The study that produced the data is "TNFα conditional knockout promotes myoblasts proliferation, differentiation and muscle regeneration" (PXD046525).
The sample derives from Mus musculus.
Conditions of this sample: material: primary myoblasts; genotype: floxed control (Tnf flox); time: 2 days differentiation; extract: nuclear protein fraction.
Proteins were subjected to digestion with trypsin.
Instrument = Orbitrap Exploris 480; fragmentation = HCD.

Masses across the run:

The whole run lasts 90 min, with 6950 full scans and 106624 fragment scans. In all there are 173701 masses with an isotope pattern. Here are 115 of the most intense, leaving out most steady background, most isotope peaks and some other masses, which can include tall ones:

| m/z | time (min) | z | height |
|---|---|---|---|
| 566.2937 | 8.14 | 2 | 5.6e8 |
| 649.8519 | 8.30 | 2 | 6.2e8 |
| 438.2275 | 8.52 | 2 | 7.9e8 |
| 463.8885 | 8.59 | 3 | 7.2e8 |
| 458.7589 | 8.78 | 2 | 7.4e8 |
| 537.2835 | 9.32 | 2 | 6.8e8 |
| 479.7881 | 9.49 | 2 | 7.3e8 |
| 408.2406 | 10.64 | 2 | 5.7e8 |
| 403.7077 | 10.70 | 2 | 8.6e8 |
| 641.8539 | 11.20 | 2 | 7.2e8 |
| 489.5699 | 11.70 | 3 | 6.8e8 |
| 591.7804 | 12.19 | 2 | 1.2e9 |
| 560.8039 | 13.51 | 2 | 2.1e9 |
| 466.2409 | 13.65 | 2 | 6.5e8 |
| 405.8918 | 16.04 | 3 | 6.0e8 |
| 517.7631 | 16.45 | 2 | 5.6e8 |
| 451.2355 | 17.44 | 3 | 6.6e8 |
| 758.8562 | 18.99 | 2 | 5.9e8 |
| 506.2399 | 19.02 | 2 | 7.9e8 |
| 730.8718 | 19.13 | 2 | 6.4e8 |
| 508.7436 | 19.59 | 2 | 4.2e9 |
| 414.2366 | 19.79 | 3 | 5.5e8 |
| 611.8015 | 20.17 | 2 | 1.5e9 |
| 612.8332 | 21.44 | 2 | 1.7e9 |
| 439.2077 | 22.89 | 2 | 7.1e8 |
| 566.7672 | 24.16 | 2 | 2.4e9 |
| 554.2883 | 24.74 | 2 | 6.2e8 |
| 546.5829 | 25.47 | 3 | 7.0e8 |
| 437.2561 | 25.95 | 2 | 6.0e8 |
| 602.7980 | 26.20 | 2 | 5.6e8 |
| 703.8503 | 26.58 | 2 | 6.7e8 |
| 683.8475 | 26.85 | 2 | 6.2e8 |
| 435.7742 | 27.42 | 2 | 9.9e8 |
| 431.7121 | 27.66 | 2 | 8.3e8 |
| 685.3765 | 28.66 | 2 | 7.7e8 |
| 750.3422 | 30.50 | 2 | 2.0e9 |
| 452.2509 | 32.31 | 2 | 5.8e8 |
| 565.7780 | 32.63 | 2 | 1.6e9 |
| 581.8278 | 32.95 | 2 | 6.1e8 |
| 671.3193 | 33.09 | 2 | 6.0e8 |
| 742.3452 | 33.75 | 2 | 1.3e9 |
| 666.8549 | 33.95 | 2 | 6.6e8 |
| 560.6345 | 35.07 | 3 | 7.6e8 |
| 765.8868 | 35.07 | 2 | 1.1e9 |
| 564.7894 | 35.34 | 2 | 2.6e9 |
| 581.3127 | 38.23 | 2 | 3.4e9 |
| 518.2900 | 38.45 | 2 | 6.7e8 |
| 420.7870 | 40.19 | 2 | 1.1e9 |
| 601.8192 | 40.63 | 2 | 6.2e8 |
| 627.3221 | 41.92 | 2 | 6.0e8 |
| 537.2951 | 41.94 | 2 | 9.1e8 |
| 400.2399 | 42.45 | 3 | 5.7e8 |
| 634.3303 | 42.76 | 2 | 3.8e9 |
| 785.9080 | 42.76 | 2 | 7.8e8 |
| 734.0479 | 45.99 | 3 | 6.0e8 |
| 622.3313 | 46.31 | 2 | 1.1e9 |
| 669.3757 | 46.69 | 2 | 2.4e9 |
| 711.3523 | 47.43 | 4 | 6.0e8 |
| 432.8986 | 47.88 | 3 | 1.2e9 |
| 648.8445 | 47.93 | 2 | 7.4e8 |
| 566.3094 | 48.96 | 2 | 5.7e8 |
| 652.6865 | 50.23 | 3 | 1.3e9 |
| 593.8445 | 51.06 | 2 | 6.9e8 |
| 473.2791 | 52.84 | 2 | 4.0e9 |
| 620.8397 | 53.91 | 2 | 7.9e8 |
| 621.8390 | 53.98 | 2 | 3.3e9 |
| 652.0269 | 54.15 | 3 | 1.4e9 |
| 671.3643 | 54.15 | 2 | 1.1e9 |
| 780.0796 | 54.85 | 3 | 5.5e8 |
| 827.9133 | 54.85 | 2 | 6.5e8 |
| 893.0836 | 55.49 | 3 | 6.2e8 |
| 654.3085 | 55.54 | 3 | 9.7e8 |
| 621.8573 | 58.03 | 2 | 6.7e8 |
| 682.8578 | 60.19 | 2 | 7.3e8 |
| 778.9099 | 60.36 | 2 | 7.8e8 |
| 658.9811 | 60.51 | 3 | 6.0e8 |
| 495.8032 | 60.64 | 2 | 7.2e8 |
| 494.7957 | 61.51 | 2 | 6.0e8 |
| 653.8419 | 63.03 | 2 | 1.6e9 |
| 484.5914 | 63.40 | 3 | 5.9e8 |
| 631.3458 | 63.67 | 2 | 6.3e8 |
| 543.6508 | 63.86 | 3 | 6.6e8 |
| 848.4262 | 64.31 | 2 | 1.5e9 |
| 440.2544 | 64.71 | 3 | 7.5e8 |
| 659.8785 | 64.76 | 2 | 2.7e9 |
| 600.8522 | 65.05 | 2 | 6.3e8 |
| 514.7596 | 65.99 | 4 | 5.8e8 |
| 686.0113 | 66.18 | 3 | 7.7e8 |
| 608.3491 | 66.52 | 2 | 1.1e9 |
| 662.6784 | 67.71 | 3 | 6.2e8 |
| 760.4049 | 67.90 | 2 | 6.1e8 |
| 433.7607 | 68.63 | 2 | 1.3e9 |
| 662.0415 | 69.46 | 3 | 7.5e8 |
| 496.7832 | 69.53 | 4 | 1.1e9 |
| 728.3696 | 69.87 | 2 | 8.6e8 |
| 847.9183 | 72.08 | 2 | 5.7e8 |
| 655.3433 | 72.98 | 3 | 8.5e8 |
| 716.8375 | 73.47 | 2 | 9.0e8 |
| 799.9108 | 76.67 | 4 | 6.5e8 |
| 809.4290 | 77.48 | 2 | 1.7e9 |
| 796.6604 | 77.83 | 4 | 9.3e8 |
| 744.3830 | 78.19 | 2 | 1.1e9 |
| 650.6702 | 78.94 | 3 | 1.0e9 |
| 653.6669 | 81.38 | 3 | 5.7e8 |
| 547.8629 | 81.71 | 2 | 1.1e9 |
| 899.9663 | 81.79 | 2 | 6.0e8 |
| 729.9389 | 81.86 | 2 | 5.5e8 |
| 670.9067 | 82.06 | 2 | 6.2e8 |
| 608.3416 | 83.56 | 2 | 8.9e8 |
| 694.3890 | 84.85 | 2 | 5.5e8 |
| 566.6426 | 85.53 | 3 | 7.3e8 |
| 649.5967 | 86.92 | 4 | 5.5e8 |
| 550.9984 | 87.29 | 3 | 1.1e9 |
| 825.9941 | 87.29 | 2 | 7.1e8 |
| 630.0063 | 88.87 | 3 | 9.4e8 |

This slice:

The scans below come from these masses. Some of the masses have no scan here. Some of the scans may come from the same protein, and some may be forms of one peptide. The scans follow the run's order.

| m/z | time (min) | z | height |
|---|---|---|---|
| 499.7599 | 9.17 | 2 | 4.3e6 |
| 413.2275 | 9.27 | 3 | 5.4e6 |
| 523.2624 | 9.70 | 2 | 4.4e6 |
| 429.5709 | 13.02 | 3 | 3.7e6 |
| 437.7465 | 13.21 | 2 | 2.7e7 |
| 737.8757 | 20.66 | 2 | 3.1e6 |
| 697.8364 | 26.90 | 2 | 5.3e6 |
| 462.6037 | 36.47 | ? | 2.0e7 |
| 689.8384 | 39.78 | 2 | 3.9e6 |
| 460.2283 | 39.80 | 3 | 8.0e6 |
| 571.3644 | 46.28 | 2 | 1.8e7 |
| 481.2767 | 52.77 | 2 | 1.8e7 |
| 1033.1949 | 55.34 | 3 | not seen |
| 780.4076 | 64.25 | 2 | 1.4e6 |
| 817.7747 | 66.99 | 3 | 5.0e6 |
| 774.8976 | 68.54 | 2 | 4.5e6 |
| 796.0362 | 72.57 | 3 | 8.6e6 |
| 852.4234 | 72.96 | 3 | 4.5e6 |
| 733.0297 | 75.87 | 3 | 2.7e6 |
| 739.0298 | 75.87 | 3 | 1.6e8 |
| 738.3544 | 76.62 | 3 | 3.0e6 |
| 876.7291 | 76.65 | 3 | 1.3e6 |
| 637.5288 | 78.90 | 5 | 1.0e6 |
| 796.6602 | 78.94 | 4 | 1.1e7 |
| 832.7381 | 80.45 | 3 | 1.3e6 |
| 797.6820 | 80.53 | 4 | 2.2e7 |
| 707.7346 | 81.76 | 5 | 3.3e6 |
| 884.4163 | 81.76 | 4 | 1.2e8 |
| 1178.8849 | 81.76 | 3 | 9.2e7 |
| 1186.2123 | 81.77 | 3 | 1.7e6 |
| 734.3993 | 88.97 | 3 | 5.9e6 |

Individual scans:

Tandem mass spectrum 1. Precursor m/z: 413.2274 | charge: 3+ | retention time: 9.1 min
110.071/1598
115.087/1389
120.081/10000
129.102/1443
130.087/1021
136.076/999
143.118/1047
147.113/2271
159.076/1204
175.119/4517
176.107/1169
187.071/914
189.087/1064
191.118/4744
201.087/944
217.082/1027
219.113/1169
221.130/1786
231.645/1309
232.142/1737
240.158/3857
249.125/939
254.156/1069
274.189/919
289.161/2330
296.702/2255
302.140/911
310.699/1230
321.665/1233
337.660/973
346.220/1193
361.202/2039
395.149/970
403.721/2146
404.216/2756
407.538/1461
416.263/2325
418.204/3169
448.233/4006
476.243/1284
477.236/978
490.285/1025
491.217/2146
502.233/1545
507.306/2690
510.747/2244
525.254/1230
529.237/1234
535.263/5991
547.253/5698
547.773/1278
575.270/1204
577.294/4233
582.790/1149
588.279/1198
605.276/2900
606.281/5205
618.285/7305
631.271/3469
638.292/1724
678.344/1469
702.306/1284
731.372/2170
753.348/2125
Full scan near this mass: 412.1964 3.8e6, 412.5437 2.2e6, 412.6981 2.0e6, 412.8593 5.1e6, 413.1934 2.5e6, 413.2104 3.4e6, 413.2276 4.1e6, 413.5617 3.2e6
Marked peaks: y5 at 618.285, y4 at 547.253, y1 at 175.119, y3 at 418.204, b5 at 507.306, y2 at 289.161, y6 at 731.372, imm. H at 110.071, y4-H2O at 529.237, b6++ at 310.699, b7++ at 346.220, b5++ at 254.156, b5-NH3 at 490.285
Assignment: KAHGLLAEENR [99%]
Probably mixed in: SEREEASSWR [z=3] - b2 at 217.082, y2 at 361.202, y3 at 448.233, y4 at 535.263, b5 at 631.271, b6 at 702.306

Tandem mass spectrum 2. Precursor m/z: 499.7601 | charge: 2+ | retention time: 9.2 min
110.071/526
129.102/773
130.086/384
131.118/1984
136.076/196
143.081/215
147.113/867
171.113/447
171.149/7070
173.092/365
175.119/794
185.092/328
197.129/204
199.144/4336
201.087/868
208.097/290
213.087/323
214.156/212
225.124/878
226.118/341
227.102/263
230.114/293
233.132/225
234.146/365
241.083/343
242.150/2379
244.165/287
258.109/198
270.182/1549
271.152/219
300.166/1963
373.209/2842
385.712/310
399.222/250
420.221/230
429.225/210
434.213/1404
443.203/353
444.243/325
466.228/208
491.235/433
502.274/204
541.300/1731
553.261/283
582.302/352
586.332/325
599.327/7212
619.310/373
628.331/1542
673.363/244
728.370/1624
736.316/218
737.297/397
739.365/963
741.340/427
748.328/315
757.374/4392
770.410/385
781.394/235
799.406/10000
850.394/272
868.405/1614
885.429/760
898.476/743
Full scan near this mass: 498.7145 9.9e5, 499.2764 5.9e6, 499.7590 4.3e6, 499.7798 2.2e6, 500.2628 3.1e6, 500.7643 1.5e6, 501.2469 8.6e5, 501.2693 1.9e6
Marked peaks: y7 at 757.374, y3 at 373.209, b2 at 242.150, y5 at 541.300, y8-NH3 at 868.405, y6 at 628.331, y8-H2O++ at 434.213, y7-H2O at 739.365, b2-NH3 at 225.124, y1 at 147.113, y1-H2O at 129.102, y8 at 885.429, y1-NH3 at 130.086, y4 at 444.243, y5++ at 271.152, a2 at 214.156
Assignment: LQESPAPEK [99%]
Probably mixed in: VVAEPQAQR [z=2] - y1 at 175.119, b2 at 199.144, b3 at 270.182, b4 at 399.222, y4 at 502.274, y5 at 599.327, y6 at 728.370, y7 at 799.406, y8 at 898.476

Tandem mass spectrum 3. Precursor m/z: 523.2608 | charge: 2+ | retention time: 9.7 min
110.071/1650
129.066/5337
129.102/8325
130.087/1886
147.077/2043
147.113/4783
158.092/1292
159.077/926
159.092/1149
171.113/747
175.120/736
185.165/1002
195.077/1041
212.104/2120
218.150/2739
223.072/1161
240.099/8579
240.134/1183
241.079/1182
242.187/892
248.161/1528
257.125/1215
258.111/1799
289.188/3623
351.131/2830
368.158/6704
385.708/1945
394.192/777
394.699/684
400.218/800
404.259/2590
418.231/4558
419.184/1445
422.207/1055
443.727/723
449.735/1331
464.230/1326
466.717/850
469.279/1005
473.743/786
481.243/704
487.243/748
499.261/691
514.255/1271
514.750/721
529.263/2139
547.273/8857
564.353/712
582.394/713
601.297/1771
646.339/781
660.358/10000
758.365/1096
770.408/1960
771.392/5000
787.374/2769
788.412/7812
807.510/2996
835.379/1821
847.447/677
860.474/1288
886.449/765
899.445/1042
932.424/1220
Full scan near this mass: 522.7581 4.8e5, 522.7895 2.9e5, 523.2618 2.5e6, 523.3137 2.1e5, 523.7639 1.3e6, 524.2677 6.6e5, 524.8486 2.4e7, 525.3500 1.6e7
Marked peaks: y6 at 660.358, y5 at 547.273, b2-H2O at 240.099, y1-H2O at 129.102, y7 at 788.412, b3-H2O at 368.158, y7-NH3 at 771.392, y1 at 147.113, y4 at 418.231, y3 at 289.188, y2 at 218.150, y5-H2O at 529.263, y7-H2O at 770.408, y7-H2O++ at 385.708, y1-NH3 at 130.087, b2 at 258.111, y8-H2O++ at 449.735, p-H2O++ at 514.255, internal QQ at 257.125, b2-NH3 at 241.079, y8-NH3 at 899.445, y4-H2O at 400.218, p-NH3++ at 514.750, b4-H2O at 481.243
Assignment: EQQLEEAAK [99%]

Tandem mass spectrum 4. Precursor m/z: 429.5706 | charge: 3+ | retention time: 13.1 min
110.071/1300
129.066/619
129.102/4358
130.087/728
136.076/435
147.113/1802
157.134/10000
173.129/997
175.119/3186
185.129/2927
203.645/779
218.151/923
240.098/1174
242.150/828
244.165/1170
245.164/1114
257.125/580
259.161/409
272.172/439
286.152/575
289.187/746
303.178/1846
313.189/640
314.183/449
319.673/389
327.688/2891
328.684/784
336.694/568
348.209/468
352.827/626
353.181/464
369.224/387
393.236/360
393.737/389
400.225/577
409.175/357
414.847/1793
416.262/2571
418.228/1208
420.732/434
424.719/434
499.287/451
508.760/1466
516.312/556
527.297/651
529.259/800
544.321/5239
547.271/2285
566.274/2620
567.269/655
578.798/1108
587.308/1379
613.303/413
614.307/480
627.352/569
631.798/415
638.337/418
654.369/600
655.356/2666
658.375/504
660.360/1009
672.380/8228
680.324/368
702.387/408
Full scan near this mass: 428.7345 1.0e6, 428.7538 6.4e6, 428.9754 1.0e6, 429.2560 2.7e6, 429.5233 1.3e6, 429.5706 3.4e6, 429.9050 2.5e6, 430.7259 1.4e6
Relative to scan 3, this peptide measures about 241.18 Da heavier. The peaks in common include scan 3's y1, y2, y3, y4, y5 and y6. Shifted by that mass: that scan's b2 to 499.287 (b4 here).
Marked peaks: y1-H2O at 129.102, y5 at 547.271, y1 at 147.113, y10++ at 587.308, y4 at 418.228, y10-NH3++ at 578.798, y6 at 660.360, y2 at 218.151, y5-H2O at 529.259, y3 at 289.187, y1-NH3 at 130.087, b5 at 627.352, b4 at 499.287
Assignment: LKEQQLEEAAK [99%]

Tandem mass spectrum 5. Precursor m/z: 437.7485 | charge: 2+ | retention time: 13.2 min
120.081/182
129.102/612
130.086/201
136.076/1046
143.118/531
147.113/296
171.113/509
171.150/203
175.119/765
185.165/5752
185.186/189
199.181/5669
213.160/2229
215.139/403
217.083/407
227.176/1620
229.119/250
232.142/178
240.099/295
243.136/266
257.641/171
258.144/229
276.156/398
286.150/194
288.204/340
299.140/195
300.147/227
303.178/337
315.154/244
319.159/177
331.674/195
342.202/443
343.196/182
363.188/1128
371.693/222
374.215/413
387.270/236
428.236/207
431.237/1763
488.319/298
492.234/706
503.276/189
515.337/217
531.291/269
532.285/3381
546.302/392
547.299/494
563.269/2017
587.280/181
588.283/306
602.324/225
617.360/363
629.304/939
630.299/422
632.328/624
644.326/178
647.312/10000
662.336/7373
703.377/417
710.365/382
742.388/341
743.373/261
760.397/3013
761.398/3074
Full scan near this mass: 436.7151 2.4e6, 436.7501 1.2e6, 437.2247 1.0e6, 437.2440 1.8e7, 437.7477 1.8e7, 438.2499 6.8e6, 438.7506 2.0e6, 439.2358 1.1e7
Marked peaks: y6 at 662.336, a2 at 185.165, y7 at 761.398, b2 at 213.160, y5 at 563.269, y3 at 363.188, y4 at 492.234, y1-H2O at 129.102, y2 at 276.156, y1 at 147.113, y2-H2O at 258.144, y1-NH3 at 130.086, y6++ at 331.674, y6-H2O at 644.326
Assignment: LVVAESEK [99%]

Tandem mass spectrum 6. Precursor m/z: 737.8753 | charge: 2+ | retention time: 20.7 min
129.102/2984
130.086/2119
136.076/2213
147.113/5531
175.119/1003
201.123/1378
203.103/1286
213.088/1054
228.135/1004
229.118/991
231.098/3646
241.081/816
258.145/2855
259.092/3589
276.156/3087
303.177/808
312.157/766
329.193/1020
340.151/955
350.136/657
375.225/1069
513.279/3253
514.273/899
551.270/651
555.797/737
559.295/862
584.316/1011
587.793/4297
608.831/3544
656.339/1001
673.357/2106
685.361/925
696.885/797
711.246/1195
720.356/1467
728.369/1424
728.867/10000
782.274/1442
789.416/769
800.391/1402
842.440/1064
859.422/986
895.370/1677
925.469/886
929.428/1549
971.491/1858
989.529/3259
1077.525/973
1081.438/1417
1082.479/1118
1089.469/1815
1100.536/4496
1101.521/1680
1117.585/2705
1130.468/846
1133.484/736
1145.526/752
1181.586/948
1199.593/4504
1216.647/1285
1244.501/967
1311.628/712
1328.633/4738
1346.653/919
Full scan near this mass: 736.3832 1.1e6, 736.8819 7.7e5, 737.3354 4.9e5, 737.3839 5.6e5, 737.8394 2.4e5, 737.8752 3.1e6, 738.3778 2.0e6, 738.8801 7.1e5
Marked peaks: p-H2O++ at 728.867, y1 at 147.113, b11 at 1328.633, b10 at 1199.593, b9 at 1100.536, a2 at 231.098, b2 at 259.092, y10++ at 608.831, y8 at 989.529, y2 at 276.156, y1-H2O at 129.102, y2-H2O at 258.145, y9 at 1117.585, y1-NH3 at 130.086, y11++ at 673.357, b8 at 971.491, internal SL at 201.123, y10 at 1216.647, y3 at 375.225, b7 at 842.440, internal VQ at 228.135, internal EV at 229.118, b3-H2O at 340.151, b10-H2O at 1181.586, y9++ at 559.295, b2-H2O at 241.081, y6 at 789.416, b11-NH3 at 1311.628
Assignment: EEVQSLREEVEK [99%]

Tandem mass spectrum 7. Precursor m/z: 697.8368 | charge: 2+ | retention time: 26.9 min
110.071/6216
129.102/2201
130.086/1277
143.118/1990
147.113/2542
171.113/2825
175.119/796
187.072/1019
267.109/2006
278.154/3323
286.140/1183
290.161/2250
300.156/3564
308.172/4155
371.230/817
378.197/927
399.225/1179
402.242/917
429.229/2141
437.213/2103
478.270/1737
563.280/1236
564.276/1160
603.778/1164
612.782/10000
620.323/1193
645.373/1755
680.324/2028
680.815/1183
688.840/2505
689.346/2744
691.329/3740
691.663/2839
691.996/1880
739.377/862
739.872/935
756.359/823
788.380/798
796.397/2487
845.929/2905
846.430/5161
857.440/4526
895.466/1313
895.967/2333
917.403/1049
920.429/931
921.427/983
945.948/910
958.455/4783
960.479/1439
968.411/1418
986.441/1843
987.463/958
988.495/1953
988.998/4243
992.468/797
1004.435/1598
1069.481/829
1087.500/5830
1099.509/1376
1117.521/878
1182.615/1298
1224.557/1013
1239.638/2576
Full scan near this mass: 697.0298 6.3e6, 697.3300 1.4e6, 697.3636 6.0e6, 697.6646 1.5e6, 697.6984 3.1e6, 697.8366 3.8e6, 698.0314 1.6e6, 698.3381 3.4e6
Marked peaks: y10++ at 612.782, imm. H at 110.071, y9 at 1087.500, y8 at 958.455, b3 at 308.172, b2 at 171.113, y1 at 147.113, b3-H2O at 290.161, y1-H2O at 129.102, b4 at 437.213, a2 at 143.118, y1-NH3 at 130.086, y10-H2O++ at 603.778, y10 at 1224.557, y9-H2O at 1069.481, y6 at 756.359
Assignment: GIHETTFN[+0.9840]SIM[+15.9949]K [55%]

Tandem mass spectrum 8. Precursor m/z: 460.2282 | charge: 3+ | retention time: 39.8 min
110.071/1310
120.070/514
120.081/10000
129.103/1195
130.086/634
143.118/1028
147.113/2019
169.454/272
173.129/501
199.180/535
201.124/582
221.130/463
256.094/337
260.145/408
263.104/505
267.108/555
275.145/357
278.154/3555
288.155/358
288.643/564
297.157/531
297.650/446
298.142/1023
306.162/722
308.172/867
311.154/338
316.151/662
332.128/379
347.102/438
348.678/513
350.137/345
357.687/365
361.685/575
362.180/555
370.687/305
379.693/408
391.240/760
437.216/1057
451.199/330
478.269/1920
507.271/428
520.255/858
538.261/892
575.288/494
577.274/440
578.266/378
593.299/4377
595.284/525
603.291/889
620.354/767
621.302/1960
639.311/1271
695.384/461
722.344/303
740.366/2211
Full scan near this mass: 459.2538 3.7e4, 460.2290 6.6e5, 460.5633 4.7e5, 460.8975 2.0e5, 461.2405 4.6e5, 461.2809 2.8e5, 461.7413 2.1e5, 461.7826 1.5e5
Marked peaks: imm. F at 120.081, y5 at 593.299, y2 at 278.154, y6 at 740.366, y1 at 147.113, b6-H2O at 621.302, y4 at 478.269, imm. H at 110.071, b6 at 639.311, y1-H2O at 129.103, b4 at 437.216, a2 at 143.118, internal N[+0.9840]SI-H2O at 298.142, b5 at 538.261, b3 at 308.172, b5-H2O at 520.255, y3 at 391.240, internal N[+0.9840]SI at 316.151, y1-NH3 at 130.086, internal SI at 201.124, y6-H2O++ at 361.685, y5-NH3++ at 288.643, internal HE at 267.108, internal FN[+0.9840] at 263.104, internal SI-CO at 173.129, y5-H2O at 575.288, y2-H2O at 260.145, internal FN[+0.9840]S-H2O at 332.128, internal FN[+0.9840]S at 350.137, b6-H2O++ at 311.154, y6++ at 370.687
Assignment: GIHETTFN[+0.9840]SIMK [99%]

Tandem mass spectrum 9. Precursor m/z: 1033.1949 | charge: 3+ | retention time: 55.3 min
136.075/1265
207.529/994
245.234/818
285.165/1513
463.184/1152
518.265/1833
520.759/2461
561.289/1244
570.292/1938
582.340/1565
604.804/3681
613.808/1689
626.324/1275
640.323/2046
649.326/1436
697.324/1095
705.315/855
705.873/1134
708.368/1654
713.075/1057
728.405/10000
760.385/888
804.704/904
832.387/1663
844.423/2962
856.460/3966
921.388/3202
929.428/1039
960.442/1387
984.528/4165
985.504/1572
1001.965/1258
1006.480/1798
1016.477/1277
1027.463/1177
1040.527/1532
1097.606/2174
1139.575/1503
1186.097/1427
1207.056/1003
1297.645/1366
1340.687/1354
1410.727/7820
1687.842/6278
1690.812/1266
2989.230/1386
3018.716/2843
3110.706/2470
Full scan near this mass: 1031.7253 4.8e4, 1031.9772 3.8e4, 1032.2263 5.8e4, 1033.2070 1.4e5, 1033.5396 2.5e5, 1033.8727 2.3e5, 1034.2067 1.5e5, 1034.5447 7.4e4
Marked peaks: y6 at 728.405, b13 at 1410.727, y14 at 1687.842, y8 at 984.528, y7 at 856.460, b11-H2O++ at 604.804, y14++ at 844.423, b9++ at 520.759, y9 at 1097.606, b12-H2O++ at 640.323, b10++ at 570.292, y4 at 518.265, b11++ at 613.808, b5 at 582.340, b2 at 285.165, b10 at 1139.575, b12++ at 649.326, b12 at 1297.645, y11 at 1340.687, imm. Y at 136.075, b10-H2O++ at 561.289, internal PYSD at 463.184, b13++ at 705.873
Assignment: RQPSISDQQVSALPYSDQIQQPLTNQR [99%]

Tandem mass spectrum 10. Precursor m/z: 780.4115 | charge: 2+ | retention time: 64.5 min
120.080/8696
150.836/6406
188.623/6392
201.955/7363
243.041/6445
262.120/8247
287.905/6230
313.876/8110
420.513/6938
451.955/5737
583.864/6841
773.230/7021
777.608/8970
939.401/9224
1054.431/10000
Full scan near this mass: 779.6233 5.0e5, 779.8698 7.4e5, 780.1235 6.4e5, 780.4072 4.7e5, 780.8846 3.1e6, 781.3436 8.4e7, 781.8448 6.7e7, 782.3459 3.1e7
Marked peaks: imm. F at 120.080, b2 at 262.120
Assignment: NFRRDFFVLMSK [30%]

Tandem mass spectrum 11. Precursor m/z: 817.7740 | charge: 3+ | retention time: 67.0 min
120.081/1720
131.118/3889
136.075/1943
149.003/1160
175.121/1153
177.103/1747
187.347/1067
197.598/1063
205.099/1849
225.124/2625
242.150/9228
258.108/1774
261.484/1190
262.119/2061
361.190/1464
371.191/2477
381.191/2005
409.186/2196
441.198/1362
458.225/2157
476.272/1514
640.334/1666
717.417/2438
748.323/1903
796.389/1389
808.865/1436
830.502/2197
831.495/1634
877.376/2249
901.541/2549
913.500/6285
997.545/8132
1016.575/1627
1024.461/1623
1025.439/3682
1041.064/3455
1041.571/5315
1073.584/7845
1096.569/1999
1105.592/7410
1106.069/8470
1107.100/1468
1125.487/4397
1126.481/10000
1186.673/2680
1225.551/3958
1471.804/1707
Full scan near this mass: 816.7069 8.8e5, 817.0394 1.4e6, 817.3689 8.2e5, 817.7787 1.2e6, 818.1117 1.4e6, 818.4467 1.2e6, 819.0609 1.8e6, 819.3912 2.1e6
Marked peaks: b2 at 242.150, y19++ at 997.545, y10 at 1073.584, y21++ at 1105.592, y17++ at 913.500, y20++ isotope at 1041.571, y20++ at 1041.064, y11 at 1186.673, b2-NH3 at 225.124, y8 at 901.541, b3 at 371.191, y6 at 717.417, y7 at 830.502, b4 at 458.225, b21++ at 1096.569, internal QE at 258.108, y14 at 1471.804, internal PEKGEV at 640.334, y9 at 1016.575, y4 at 476.272, b4-NH3 at 441.198
Assignment: LQESPAPEKGEVLGDALQLDTLK [99%]
Probably mixed in: GFGFVTFENSADADR [z=2] - y1 at 175.121, b2 at 205.099, b3 at 262.119, b4 at 409.186, y7 at 748.323, y10 at 1125.487

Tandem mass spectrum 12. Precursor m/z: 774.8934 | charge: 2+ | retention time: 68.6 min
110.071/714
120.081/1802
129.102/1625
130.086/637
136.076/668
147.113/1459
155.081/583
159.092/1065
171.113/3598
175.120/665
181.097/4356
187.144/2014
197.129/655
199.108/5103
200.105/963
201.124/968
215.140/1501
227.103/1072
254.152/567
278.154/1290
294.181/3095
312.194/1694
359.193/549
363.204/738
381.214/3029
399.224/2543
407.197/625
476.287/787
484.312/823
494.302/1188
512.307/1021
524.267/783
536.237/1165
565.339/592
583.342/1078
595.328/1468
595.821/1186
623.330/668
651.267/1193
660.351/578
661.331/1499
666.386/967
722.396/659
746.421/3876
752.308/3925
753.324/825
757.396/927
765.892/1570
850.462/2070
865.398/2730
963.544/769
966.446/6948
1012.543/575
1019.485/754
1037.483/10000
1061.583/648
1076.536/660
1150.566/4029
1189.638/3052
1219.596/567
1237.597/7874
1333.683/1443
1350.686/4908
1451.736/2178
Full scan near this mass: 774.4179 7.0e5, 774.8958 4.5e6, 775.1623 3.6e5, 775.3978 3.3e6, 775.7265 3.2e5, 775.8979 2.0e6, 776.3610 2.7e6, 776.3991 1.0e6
Marked peaks: y9 at 1037.483, y11 at 1237.597, y8 at 966.446, b2 at 199.108, y12 at 1350.686, b2-H2O at 181.097, y10 at 1150.566, y6 at 752.308, a2 at 171.113, b3-H2O at 294.181, b4-H2O at 381.214, y7 at 865.398, b4 at 399.224, y13 at 1451.736, internal TL-CO at 187.144, b3 at 312.194, y1-H2O at 129.102, p-H2O++ at 765.892, internal TL at 215.140, y1 at 147.113, y2 at 278.154, y5 at 651.267, b5-H2O at 494.302, y4 at 536.237, b6 at 583.342, b5 at 512.307, internal LS at 201.124, b7-H2O at 666.386, a5 at 484.312, internal TL-H2O at 197.129, y1-NH3 at 130.086, y3 at 407.197, b6-H2O at 565.339, y11-H2O at 1219.596
Assignment: PTLSLATITDEEMK [99%]

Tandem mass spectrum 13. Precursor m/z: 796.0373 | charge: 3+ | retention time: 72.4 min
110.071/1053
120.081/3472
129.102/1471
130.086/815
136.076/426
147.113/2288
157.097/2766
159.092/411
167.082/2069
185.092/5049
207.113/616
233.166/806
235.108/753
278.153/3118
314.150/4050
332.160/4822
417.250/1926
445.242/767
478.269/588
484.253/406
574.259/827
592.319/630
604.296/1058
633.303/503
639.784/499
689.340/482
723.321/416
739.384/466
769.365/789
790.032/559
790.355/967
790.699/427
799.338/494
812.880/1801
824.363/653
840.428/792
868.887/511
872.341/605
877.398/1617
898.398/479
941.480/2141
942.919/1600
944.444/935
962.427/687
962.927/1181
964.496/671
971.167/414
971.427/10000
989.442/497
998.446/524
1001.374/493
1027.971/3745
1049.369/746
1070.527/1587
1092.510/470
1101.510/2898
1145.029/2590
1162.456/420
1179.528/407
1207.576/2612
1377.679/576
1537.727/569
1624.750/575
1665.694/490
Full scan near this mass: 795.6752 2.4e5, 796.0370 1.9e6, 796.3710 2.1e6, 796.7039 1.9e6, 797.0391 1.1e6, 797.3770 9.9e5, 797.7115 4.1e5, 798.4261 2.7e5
Relative to scan 8, this peptide measures about 1007.43 Da heavier. The peaks in common include that scan's y1, y2 and y4.
Marked peaks: y17++ at 971.427, b2 at 185.092, b3 at 332.160, b3-H2O at 314.150, y18++ at 1027.971, imm. F at 120.081, y2 at 278.153, y19++ at 1101.510, a2 at 157.097, y10 at 1207.576, y20++ at 1145.029, y1 at 147.113, y8 at 941.480, b2-H2O at 167.082, a4 at 417.250, y14++ at 812.880, y15++ at 877.398, y16++ at 942.919, y9 at 1070.527, y1-H2O at 129.102, y17-NH3++ at 962.927, y10++ at 604.296, imm. H at 110.071, p-NH3+++ at 790.355, y1-NH3 at 130.086, y7 at 840.428, y13++ at 769.365, b4 at 445.242, internal SF at 235.108, y17-H2O++ at 962.427, b15++ at 824.363, y5 at 592.319, internal SF-CO at 207.113, y4 at 478.269, y12 at 1377.679, y14 at 1624.750, y13 at 1537.727, p-H2O+++ at 790.032, b18++ at 998.446, y15-NH3++ at 868.887, b6 at 633.303, b18-H2O++ at 989.442, y12++ at 689.340, y19-H2O++ at 1092.510, y6 at 739.384, b13++ at 723.321, b11 at 1179.528, b5-H2O at 484.253
Assignment: PSFLGMESC[+57.0215]GIHETTFNSIMK [99%]

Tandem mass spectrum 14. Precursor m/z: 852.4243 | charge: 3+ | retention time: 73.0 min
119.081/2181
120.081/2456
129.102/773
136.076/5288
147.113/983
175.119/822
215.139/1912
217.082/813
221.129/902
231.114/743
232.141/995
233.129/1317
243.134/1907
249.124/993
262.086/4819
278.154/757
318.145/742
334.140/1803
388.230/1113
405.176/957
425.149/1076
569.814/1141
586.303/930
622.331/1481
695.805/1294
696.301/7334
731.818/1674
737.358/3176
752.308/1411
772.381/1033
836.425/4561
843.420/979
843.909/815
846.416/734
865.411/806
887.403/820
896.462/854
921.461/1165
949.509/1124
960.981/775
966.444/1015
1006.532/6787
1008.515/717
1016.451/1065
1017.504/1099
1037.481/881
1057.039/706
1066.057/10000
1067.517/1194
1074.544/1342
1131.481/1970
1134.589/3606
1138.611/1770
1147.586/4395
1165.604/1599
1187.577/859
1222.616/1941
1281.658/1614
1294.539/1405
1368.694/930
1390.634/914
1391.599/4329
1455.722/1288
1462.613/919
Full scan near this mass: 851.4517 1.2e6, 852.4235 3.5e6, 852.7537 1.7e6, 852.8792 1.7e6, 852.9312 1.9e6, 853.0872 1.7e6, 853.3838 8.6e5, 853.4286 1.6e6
Relative to scan 12, the neutral mass is about 1006.48 Da heavier. The peaks in common include scan 12's y1, y2, y6, y8 and y9.
Marked peaks: y19++ at 1066.057, imm. Y at 136.076, b2 at 262.086, y20++ at 1147.586, y6 at 752.308, b3 at 425.149, y8 at 966.444, y1 at 147.113, y9 at 1037.481, y16++ at 896.462, y17++ at 960.981, y1-H2O at 129.102, y2 at 278.154, p-H2O+++ at 846.416, y18-H2O++ at 1008.515, y19-H2O++ at 1057.039
Assignment: TC[+57.0215]YPLESRPTLSLATITDEEMK [90%]

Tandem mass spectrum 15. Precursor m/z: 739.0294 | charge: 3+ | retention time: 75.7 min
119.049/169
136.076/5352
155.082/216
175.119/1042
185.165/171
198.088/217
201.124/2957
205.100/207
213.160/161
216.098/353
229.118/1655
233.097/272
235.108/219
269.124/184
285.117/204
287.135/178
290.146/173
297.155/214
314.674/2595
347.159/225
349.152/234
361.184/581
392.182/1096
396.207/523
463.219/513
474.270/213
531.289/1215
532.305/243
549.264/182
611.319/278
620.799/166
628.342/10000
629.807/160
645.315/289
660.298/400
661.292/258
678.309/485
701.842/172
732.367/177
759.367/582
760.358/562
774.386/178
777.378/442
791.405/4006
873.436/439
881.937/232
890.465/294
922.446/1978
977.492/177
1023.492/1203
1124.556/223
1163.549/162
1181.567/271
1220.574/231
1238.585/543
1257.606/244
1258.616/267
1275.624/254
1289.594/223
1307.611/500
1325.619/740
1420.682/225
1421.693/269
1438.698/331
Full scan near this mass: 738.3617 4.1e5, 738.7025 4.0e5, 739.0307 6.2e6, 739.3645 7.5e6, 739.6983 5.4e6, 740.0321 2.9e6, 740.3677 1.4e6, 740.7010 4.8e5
Marked peaks: y6 at 628.342, imm. Y at 136.076, y7 at 791.405, a2 at 201.124, y6++ at 314.674, y8 at 922.446, b2 at 229.118, y5 at 531.289, y9 at 1023.492, b3 at 392.182, y1 at 175.119, y13 at 1325.619, b7-H2O at 759.367, y3 at 361.184, b7-NH3 at 760.358, y12 at 1238.585, y7++ at 396.207, b4 at 463.219, y13-H2O at 1307.611, b6 at 678.309, b7 at 777.378, b8-NH3 at 873.436, b6-H2O at 660.298, internal NT at 216.098, y14 at 1438.698, b8 at 890.465, y6-NH3 at 611.319, internal TM at 233.097, y11 at 1181.567, y14-H2O isotope at 1421.693, b13-H2O at 1275.624, internal YAN at 349.152, y12-H2O at 1220.574, y14-H2O at 1420.682, internal YA at 235.108, internal NT-H2O at 198.088, internal PG at 155.082, y4 at 474.270, internal TM-CO at 205.100, internal ANT-H2O at 269.124, y7-NH3 at 774.386, internal ANT at 287.135, b9 at 977.492, y2 at 290.146, internal VL-CO at 185.165, y11-H2O at 1163.549, internal VL at 213.160
Assignment: DLYANTVLSGGTTMYPGIADR [50%]; or DLYANTVLSGGTTMYPGLADR [50%]

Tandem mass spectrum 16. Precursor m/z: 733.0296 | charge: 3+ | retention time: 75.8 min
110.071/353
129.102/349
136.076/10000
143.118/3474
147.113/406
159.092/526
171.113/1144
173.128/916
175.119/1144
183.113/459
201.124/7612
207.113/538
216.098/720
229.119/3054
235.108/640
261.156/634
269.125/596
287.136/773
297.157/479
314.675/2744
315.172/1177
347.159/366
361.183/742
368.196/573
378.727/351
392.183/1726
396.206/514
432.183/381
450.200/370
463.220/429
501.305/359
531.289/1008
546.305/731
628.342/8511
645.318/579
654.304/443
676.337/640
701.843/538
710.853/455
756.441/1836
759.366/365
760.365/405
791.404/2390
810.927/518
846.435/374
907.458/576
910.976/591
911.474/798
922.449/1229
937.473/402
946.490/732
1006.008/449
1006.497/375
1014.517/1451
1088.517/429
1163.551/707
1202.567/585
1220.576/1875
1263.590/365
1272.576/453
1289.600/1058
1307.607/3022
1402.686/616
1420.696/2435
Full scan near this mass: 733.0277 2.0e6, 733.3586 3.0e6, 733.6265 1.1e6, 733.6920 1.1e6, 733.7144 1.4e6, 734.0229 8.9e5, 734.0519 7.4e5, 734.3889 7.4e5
Marked peaks: imm. Y at 136.076, y6 at 628.342, a2 at 201.124, internal GI-CO at 143.118, b2 at 229.119, y13 at 1307.607, y6++ at 314.675, y14 at 1420.696, y7 at 791.404, y12 at 1220.576, b3 at 392.183, y8 at 922.449, internal GI at 171.113, y1 at 175.119, y13-H2O at 1289.600, y5 at 531.289, internal ANT at 287.136, y3 at 361.183, internal NT at 216.098, y11 at 1163.551, internal YA at 235.108, y14-H2O at 1402.686, internal ANT-H2O at 269.125, y12-H2O at 1202.567, internal YA-CO at 207.113, y14-H2O++ at 701.843, y7++ at 396.206, y14++ at 710.853, y13++ at 654.304, b4 at 463.220, y10-H2O at 1088.517, internal YANT at 450.200, b7-H2O at 759.366
Assignment: DLYANTVLSGGTT[-18.0106]MYPGIADR [30%]; or DLYANTVLSGGTT[-18.0106]MYPGLADR [30%]; or DLYANTVLSGGT[-18.0106]TMYPGIADR [30%]

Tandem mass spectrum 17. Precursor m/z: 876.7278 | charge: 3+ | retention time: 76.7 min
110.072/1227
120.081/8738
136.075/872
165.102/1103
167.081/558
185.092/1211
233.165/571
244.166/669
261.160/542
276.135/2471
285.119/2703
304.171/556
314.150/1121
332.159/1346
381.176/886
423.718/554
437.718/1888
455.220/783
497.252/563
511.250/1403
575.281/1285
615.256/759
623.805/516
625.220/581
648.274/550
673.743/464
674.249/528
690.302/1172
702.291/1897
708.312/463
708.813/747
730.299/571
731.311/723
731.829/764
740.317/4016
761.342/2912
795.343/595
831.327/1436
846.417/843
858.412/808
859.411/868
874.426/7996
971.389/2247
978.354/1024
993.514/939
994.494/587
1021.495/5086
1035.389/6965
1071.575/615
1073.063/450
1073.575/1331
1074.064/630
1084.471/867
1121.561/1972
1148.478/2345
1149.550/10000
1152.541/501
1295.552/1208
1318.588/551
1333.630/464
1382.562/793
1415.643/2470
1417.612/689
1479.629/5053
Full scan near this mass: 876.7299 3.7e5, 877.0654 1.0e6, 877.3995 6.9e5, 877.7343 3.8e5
Marked peaks: b9 at 1149.550, imm. F at 120.081, b7 at 874.426, y9 at 1035.389, b8 at 1021.495, y13 at 1479.629, y13++ at 740.317, b6 at 761.342, y2 at 285.119, internal FQ at 276.135, y10 at 1148.478, y9-CH4SO at 971.389, a9 at 1121.561, y6 at 702.291, b7++ at 437.718, y7 at 831.327, b8++ at 511.250, internal PSF at 332.159, b9++ at 575.281, imm. H at 110.072, internal PS at 185.092, y11 at 1295.552, b5 at 690.302, internal PSF-H2O at 314.150, y8 at 978.354, b6++ at 381.176, y10-CH4SO at 1084.471, y12 at 1382.562, y4 at 455.220, y5 at 615.256, y13-H2O++ at 731.311, y14-H2O++ at 795.343, internal LF-CO at 233.165, internal PS-H2O at 167.081, y11++ at 648.274, internal LF at 261.160, b10++ at 623.805, b11 at 1333.630
Assignment: FRC[+57.0215]PEALFQPSFLGM[+15.9949]ESC[+57.0215]GIHE [99%]

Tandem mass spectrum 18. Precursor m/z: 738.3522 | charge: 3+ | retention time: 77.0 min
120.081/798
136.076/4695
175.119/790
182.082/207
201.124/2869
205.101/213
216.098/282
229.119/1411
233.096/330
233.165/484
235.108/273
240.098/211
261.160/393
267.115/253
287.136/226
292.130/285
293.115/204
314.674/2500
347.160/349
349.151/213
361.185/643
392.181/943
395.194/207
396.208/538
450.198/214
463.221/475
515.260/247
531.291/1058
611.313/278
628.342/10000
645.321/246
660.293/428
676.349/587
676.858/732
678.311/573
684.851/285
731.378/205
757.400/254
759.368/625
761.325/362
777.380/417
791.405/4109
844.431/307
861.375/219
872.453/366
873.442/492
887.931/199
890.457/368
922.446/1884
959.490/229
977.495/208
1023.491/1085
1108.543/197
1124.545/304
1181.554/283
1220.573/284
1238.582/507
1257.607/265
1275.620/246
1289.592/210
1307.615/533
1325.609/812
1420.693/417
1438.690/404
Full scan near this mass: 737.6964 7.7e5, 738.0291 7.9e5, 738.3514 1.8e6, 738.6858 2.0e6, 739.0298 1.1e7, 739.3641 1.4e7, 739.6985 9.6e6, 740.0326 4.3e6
Marked peaks: -
Assignment: unassigned

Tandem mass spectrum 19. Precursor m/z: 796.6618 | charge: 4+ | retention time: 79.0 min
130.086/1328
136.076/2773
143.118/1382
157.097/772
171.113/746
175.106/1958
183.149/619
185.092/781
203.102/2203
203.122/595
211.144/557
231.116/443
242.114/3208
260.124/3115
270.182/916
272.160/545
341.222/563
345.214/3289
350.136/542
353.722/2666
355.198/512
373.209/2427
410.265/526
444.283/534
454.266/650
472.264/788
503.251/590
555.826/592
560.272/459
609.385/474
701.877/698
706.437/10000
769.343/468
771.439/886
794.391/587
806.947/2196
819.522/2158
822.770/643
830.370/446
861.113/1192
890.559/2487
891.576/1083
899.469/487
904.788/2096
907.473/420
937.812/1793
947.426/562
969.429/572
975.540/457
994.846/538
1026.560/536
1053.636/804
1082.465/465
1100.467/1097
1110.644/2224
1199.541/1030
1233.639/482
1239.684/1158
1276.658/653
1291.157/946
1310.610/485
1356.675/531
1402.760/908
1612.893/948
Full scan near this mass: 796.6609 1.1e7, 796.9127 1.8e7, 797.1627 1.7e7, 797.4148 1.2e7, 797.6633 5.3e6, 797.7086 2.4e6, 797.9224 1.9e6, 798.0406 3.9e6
Marked peaks: y6 at 706.437, y6-NH3++ at 345.214, b3-H2O at 242.114, b3 at 260.124, imm. Y at 136.076, y6++ at 353.722, y8 at 890.559, b4 at 373.209, y10 at 1110.644, b2 at 203.102, y14++ at 806.947, y7 at 819.522, a2 at 175.106, y26+++ at 937.812, internal GI-CO at 143.118, y24+++ at 861.113, y11 at 1239.684, y14 at 1612.893, y24++ at 1291.157, internal GIV at 270.182, y12 at 1402.760, b2-H2O at 185.092, internal GV at 157.097, internal GI at 171.113, y12++ at 701.877, b5-H2O at 454.266, y23+++ at 822.770, internal PI-CO at 183.149, internal VM-CO at 203.122, y10++ at 555.826, internal PIYE at 503.251, internal PI at 211.144, internal TGI at 272.160, internal YEG at 350.136, y7++ at 410.265, b4-H2O at 355.198, y23++ at 1233.639, y5 at 609.385, internal PIYEG at 560.272, y17++ at 975.540, internal VM at 231.116
Assignment: TTGIVMDSGDGVTHTVPIYEGYALPHAILR [99%]

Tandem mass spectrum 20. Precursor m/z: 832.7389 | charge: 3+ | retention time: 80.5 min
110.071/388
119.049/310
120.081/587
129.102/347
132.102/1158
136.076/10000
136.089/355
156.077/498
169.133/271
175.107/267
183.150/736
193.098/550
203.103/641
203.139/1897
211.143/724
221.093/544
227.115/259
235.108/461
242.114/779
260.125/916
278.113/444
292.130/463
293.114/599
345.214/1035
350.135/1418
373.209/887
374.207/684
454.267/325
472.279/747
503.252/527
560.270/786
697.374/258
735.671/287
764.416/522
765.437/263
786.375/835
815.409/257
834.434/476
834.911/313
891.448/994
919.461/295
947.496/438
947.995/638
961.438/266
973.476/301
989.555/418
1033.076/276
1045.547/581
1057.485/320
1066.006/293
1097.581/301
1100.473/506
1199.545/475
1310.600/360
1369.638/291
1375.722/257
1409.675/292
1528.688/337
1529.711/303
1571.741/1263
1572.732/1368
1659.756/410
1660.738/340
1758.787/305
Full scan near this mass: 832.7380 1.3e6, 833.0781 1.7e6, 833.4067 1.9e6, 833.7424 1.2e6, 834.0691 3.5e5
Against scan 19, this peptide measures about 687.42 Da lighter. Shared peaks include that scan's b2, b3 and b4. Shifted by that mass: that scan's y7 to 132.102 (y1 here), y8 to 203.139 (y2 here).
Marked peaks: imm. Y at 136.076, y2 at 203.139, internal YEG at 350.135, b16 isotope at 1572.732, b16 at 1571.741, y1 at 132.102, a4 at 345.214, b18++ at 891.448, b3 at 260.125, b4 at 373.209, b16++ at 786.375, internal PIYEG at 560.270, b3-H2O at 242.114, b5 at 472.279, internal PI-CO at 183.150, internal PI at 211.143, internal PIY at 374.207, b2 at 203.103, internal YE at 293.114, internal GY-CO at 193.098, internal GY at 221.093, internal PIYE at 503.252, internal GYA at 292.130, internal YA at 235.108, imm. H at 110.071, b5-H2O at 454.267, b21++ at 1066.006, a2 at 175.107
Assignment: TTGIVMDSGDGVTHTVPIYEGYAL [90%]

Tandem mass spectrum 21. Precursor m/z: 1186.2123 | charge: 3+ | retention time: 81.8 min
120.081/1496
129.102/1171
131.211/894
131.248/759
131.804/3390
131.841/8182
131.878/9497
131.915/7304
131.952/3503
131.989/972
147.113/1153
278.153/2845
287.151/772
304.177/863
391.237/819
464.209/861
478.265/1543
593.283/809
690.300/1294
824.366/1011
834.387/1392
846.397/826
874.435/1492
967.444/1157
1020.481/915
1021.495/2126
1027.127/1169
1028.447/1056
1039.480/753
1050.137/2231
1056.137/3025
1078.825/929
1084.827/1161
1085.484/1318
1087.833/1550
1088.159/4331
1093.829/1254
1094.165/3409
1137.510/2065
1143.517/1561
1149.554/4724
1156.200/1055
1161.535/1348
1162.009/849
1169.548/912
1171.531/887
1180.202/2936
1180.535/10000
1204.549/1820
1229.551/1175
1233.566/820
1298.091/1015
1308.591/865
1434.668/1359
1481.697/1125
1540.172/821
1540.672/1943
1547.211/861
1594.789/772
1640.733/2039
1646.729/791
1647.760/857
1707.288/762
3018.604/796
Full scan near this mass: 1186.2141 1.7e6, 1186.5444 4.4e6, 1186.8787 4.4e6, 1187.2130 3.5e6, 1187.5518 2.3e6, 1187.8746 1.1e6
Marked peaks: p-NH3+++ at 1180.535, b9 at 1149.554, p-H2O+++ at 1180.202, y2 at 278.153, b8 at 1021.495, b26++ isotope at 1540.672, y21++ at 1204.549, y4 at 478.265, imm. F at 120.081, b7 at 874.435, b5 at 690.300, y10 at 1229.551, y1-H2O at 129.102, y1 at 147.113, b22++ at 1308.591, b2 at 304.177, b3 at 464.209, y27++ at 1547.211, b26++ at 1540.172, y3 at 391.237, y14 at 1646.729, b2-NH3 at 287.151
Assignment: FRC[+57.0215]PEALFQPSFLGMESC[+57.0215]GIHETTFNSIMK plus a sodium ion in place of a proton (+21.982 Da), site not determined [40%]

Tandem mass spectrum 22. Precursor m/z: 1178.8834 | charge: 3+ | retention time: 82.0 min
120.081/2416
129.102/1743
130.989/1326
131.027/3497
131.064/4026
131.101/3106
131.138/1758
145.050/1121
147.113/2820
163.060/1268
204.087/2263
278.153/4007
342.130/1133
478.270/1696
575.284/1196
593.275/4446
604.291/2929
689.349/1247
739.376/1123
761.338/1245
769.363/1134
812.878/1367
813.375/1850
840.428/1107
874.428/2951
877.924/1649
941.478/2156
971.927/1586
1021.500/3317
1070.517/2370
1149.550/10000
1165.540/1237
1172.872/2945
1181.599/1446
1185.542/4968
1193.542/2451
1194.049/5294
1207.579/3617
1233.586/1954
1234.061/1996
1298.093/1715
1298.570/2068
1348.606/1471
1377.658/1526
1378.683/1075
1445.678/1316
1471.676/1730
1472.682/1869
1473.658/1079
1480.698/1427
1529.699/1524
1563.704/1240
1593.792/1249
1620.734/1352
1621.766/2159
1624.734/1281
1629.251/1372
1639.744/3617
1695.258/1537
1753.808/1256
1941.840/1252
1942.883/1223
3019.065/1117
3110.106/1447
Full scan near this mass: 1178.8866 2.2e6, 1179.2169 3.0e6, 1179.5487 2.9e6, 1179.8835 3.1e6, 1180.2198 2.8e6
Compared with scan 13, the neutral mass is about 1148.54 Da heavier. Shared peaks include scan 13's y8, y9, y10, y10++, y12++, y13++, y14 and y14++. Shifted by that mass: scan 13's b3 to 1480.698 (b12 here), b4 to 1593.792 (b13 here).
Marked peaks: b9 at 1149.550, y21++ isotope at 1194.049, y2 at 278.153, y10 at 1207.579, b8 at 1021.500, b7 at 874.428, p-H2O+++ at 1172.872, y10++ at 604.291, y1 at 147.113, y21++ at 1193.542, imm. F at 120.081, y9 at 1070.517, y8 at 941.478, y14++ isotope at 813.375, y1-H2O at 129.102, y4 at 478.270, b12 at 1480.698, b28++ at 1629.251, y14++ at 812.878, b28-NH3++ at 1620.734, y14 at 1624.734, y15 at 1753.808, y17 at 1941.840, b13 at 1593.792, y12++ at 689.349, b6 at 761.338, b27-H2O++ at 1563.704, b9++ at 575.284, y13++ at 769.363, y6 at 739.376, y7 at 840.428
Assignment: FRC[+57.0215]PEALFQPSFLGMESC[+57.0215]GIHETTFNSIMK [99%]

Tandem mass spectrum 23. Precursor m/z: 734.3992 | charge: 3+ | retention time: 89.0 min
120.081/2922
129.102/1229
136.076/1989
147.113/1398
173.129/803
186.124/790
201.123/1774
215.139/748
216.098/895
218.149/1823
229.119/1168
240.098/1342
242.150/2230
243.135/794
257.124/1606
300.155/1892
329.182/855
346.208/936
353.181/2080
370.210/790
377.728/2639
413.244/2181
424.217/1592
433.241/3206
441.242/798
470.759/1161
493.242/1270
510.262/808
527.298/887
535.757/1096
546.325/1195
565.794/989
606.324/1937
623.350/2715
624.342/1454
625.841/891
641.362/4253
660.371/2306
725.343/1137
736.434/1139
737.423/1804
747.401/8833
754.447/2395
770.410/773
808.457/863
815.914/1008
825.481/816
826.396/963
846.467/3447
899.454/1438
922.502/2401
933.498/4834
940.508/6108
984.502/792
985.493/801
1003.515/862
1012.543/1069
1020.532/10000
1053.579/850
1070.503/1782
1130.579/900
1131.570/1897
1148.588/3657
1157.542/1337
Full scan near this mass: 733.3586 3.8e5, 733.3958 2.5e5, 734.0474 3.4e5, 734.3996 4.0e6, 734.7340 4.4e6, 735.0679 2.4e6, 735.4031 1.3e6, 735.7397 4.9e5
Marked peaks: y10 at 1020.532, y7 at 747.401, b9 at 940.508, y9 at 933.498, b6 at 641.362, y11 at 1148.588, y8 at 846.467, y4 at 433.241, b6-H2O at 623.350, b9-H2O at 922.502, b7 at 754.447, y6 at 660.371, internal QL at 242.150, b3-NH3 at 353.181, y11-NH3 at 1131.570, internal IAD at 300.155, y2 at 218.149, b7-NH3 at 737.423, y2-NH3 at 201.123, b2 at 257.124, b4-NH3 at 424.217, b6-NH3 at 624.342, y1 at 147.113, b2-NH3 at 240.098, y1-H2O at 129.102, y5 at 546.325, internal DL at 229.119, b7-H2O at 736.434, y11-H2O++ at 565.794, y3 at 346.208, y11-H2O at 1130.579, internal QS at 216.098, b8-NH3 at 808.457, y10-NH3 at 1003.515, y3-NH3 at 329.182, b8 at 825.481, b5-H2O at 510.262, b4 at 441.242, b3 at 370.210
Assignment: QQLASLIADLQSSVSNLSQAK [99%]

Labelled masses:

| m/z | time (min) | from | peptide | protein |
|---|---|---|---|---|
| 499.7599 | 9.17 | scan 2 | LQESPAPEK | Numa1 |
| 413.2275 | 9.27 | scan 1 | KAHGLLAEENR | Numa1 |
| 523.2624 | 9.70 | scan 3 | EQQLEEAAK | Numa1 |
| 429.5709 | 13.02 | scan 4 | LKEQQLEEAAK | Numa1 |
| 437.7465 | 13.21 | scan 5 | LVVAESEK | Numa1 |
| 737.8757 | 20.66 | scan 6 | EEVQSLREEVEK | Numa1 |
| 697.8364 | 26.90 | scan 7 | GIHETTFN[+0.9840]SIM[+15.9949]K (uncertain) | Actg1 (or a close relative), if the peptide is right |
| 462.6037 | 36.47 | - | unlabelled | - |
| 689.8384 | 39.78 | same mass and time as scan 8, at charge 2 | GIHETTFN[+0.9840]SIMK | Actg1 (or a close relative) |
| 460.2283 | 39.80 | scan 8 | GIHETTFN[+0.9840]SIMK | Actg1 (or a close relative) |
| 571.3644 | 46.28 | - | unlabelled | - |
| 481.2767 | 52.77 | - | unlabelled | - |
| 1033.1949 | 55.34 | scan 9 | RQPSISDQQVSALPYSDQIQQPLTNQR | Dyrk1a |
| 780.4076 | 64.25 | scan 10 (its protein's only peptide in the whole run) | NFRRDFFVLMSK (only a guess) | Fshr, if the peptide is right (rests on one peptide) |
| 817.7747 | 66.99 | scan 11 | LQESPAPEKGEVLGDALQLDTLK | Numa1 |
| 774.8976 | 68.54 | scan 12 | PTLSLATITDEEMK | Numa1 |
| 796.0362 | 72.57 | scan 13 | PSFLGMESC[+57.0215]GIHETTFNSIMK | Actg1 (or a close relative) |
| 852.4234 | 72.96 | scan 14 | TC[+57.0215]YPLESRPTLSLATITDEEMK | Numa1 |
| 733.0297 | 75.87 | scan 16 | DLYANTVLSGGTT[-18.0106]MYPGIADR (site uncertain) | Actg1 (or a close relative) |
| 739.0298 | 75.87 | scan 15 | DLYANTVLSGGTTMYPGIADR (I or L uncertain) | Actg1 (or a close relative) |
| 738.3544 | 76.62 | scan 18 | unlabelled | - |
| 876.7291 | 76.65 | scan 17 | FRC[+57.0215]PEALFQPSFLGM[+15.9949]ESC[+57.0215]GIHE | Actg1 (or a close relative) |
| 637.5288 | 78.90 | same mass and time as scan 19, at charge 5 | TTGIVMDSGDGVTHTVPIYEGYALPHAILR | Actg1 (or a close relative) |
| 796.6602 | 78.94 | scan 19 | TTGIVMDSGDGVTHTVPIYEGYALPHAILR | Actg1 (or a close relative) |
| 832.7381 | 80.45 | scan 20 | TTGIVMDSGDGVTHTVPIYEGYAL | Actg1 (or a close relative) |
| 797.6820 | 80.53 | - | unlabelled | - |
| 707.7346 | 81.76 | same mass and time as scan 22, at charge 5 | FRC[+57.0215]PEALFQPSFLGMESC[+57.0215]GIHETTFNSIMK | Actg1 (or a close relative) |
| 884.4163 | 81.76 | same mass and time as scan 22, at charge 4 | FRC[+57.0215]PEALFQPSFLGMESC[+57.0215]GIHETTFNSIMK | Actg1 (or a close relative) |
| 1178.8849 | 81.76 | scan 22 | FRC[+57.0215]PEALFQPSFLGMESC[+57.0215]GIHETTFNSIMK | Actg1 (or a close relative) |
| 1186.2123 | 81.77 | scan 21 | FRC[+57.0215]PEALFQPSFLGMESC[+57.0215]GIHETTFNSIMK with a sodium ion in place of a proton (+21.982 Da) (unlocalised) (only a guess) | Actg1 (or a close relative), if the peptide is right |
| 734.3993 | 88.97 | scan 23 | QQLASLIADLQSSVSNLSQAK | Numa1 |

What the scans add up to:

- Scans 1, 2, 3, 4, 5, 6, 11, 12, 14 and 23: 10 peptides of Nuclear mitotic apparatus protein 1 (Numa1, E9Q7G0). These scans cover residues 395-417, 460-480, 556-566, 1250-1257, 1288-1299, 1438-1448 and 1918-1939 of its 2094 residues.
- Scans 8, 13, 15, 16, 17, 19, 20 and 22: 7 peptides of Actin, cytoplasmic 2 (Actg1, P63260). These scans cover residues 148-177, 255-284 and 292-312 of its 375 residues. Each could also come from a close relative. Scans 7 and 21 may belong here too.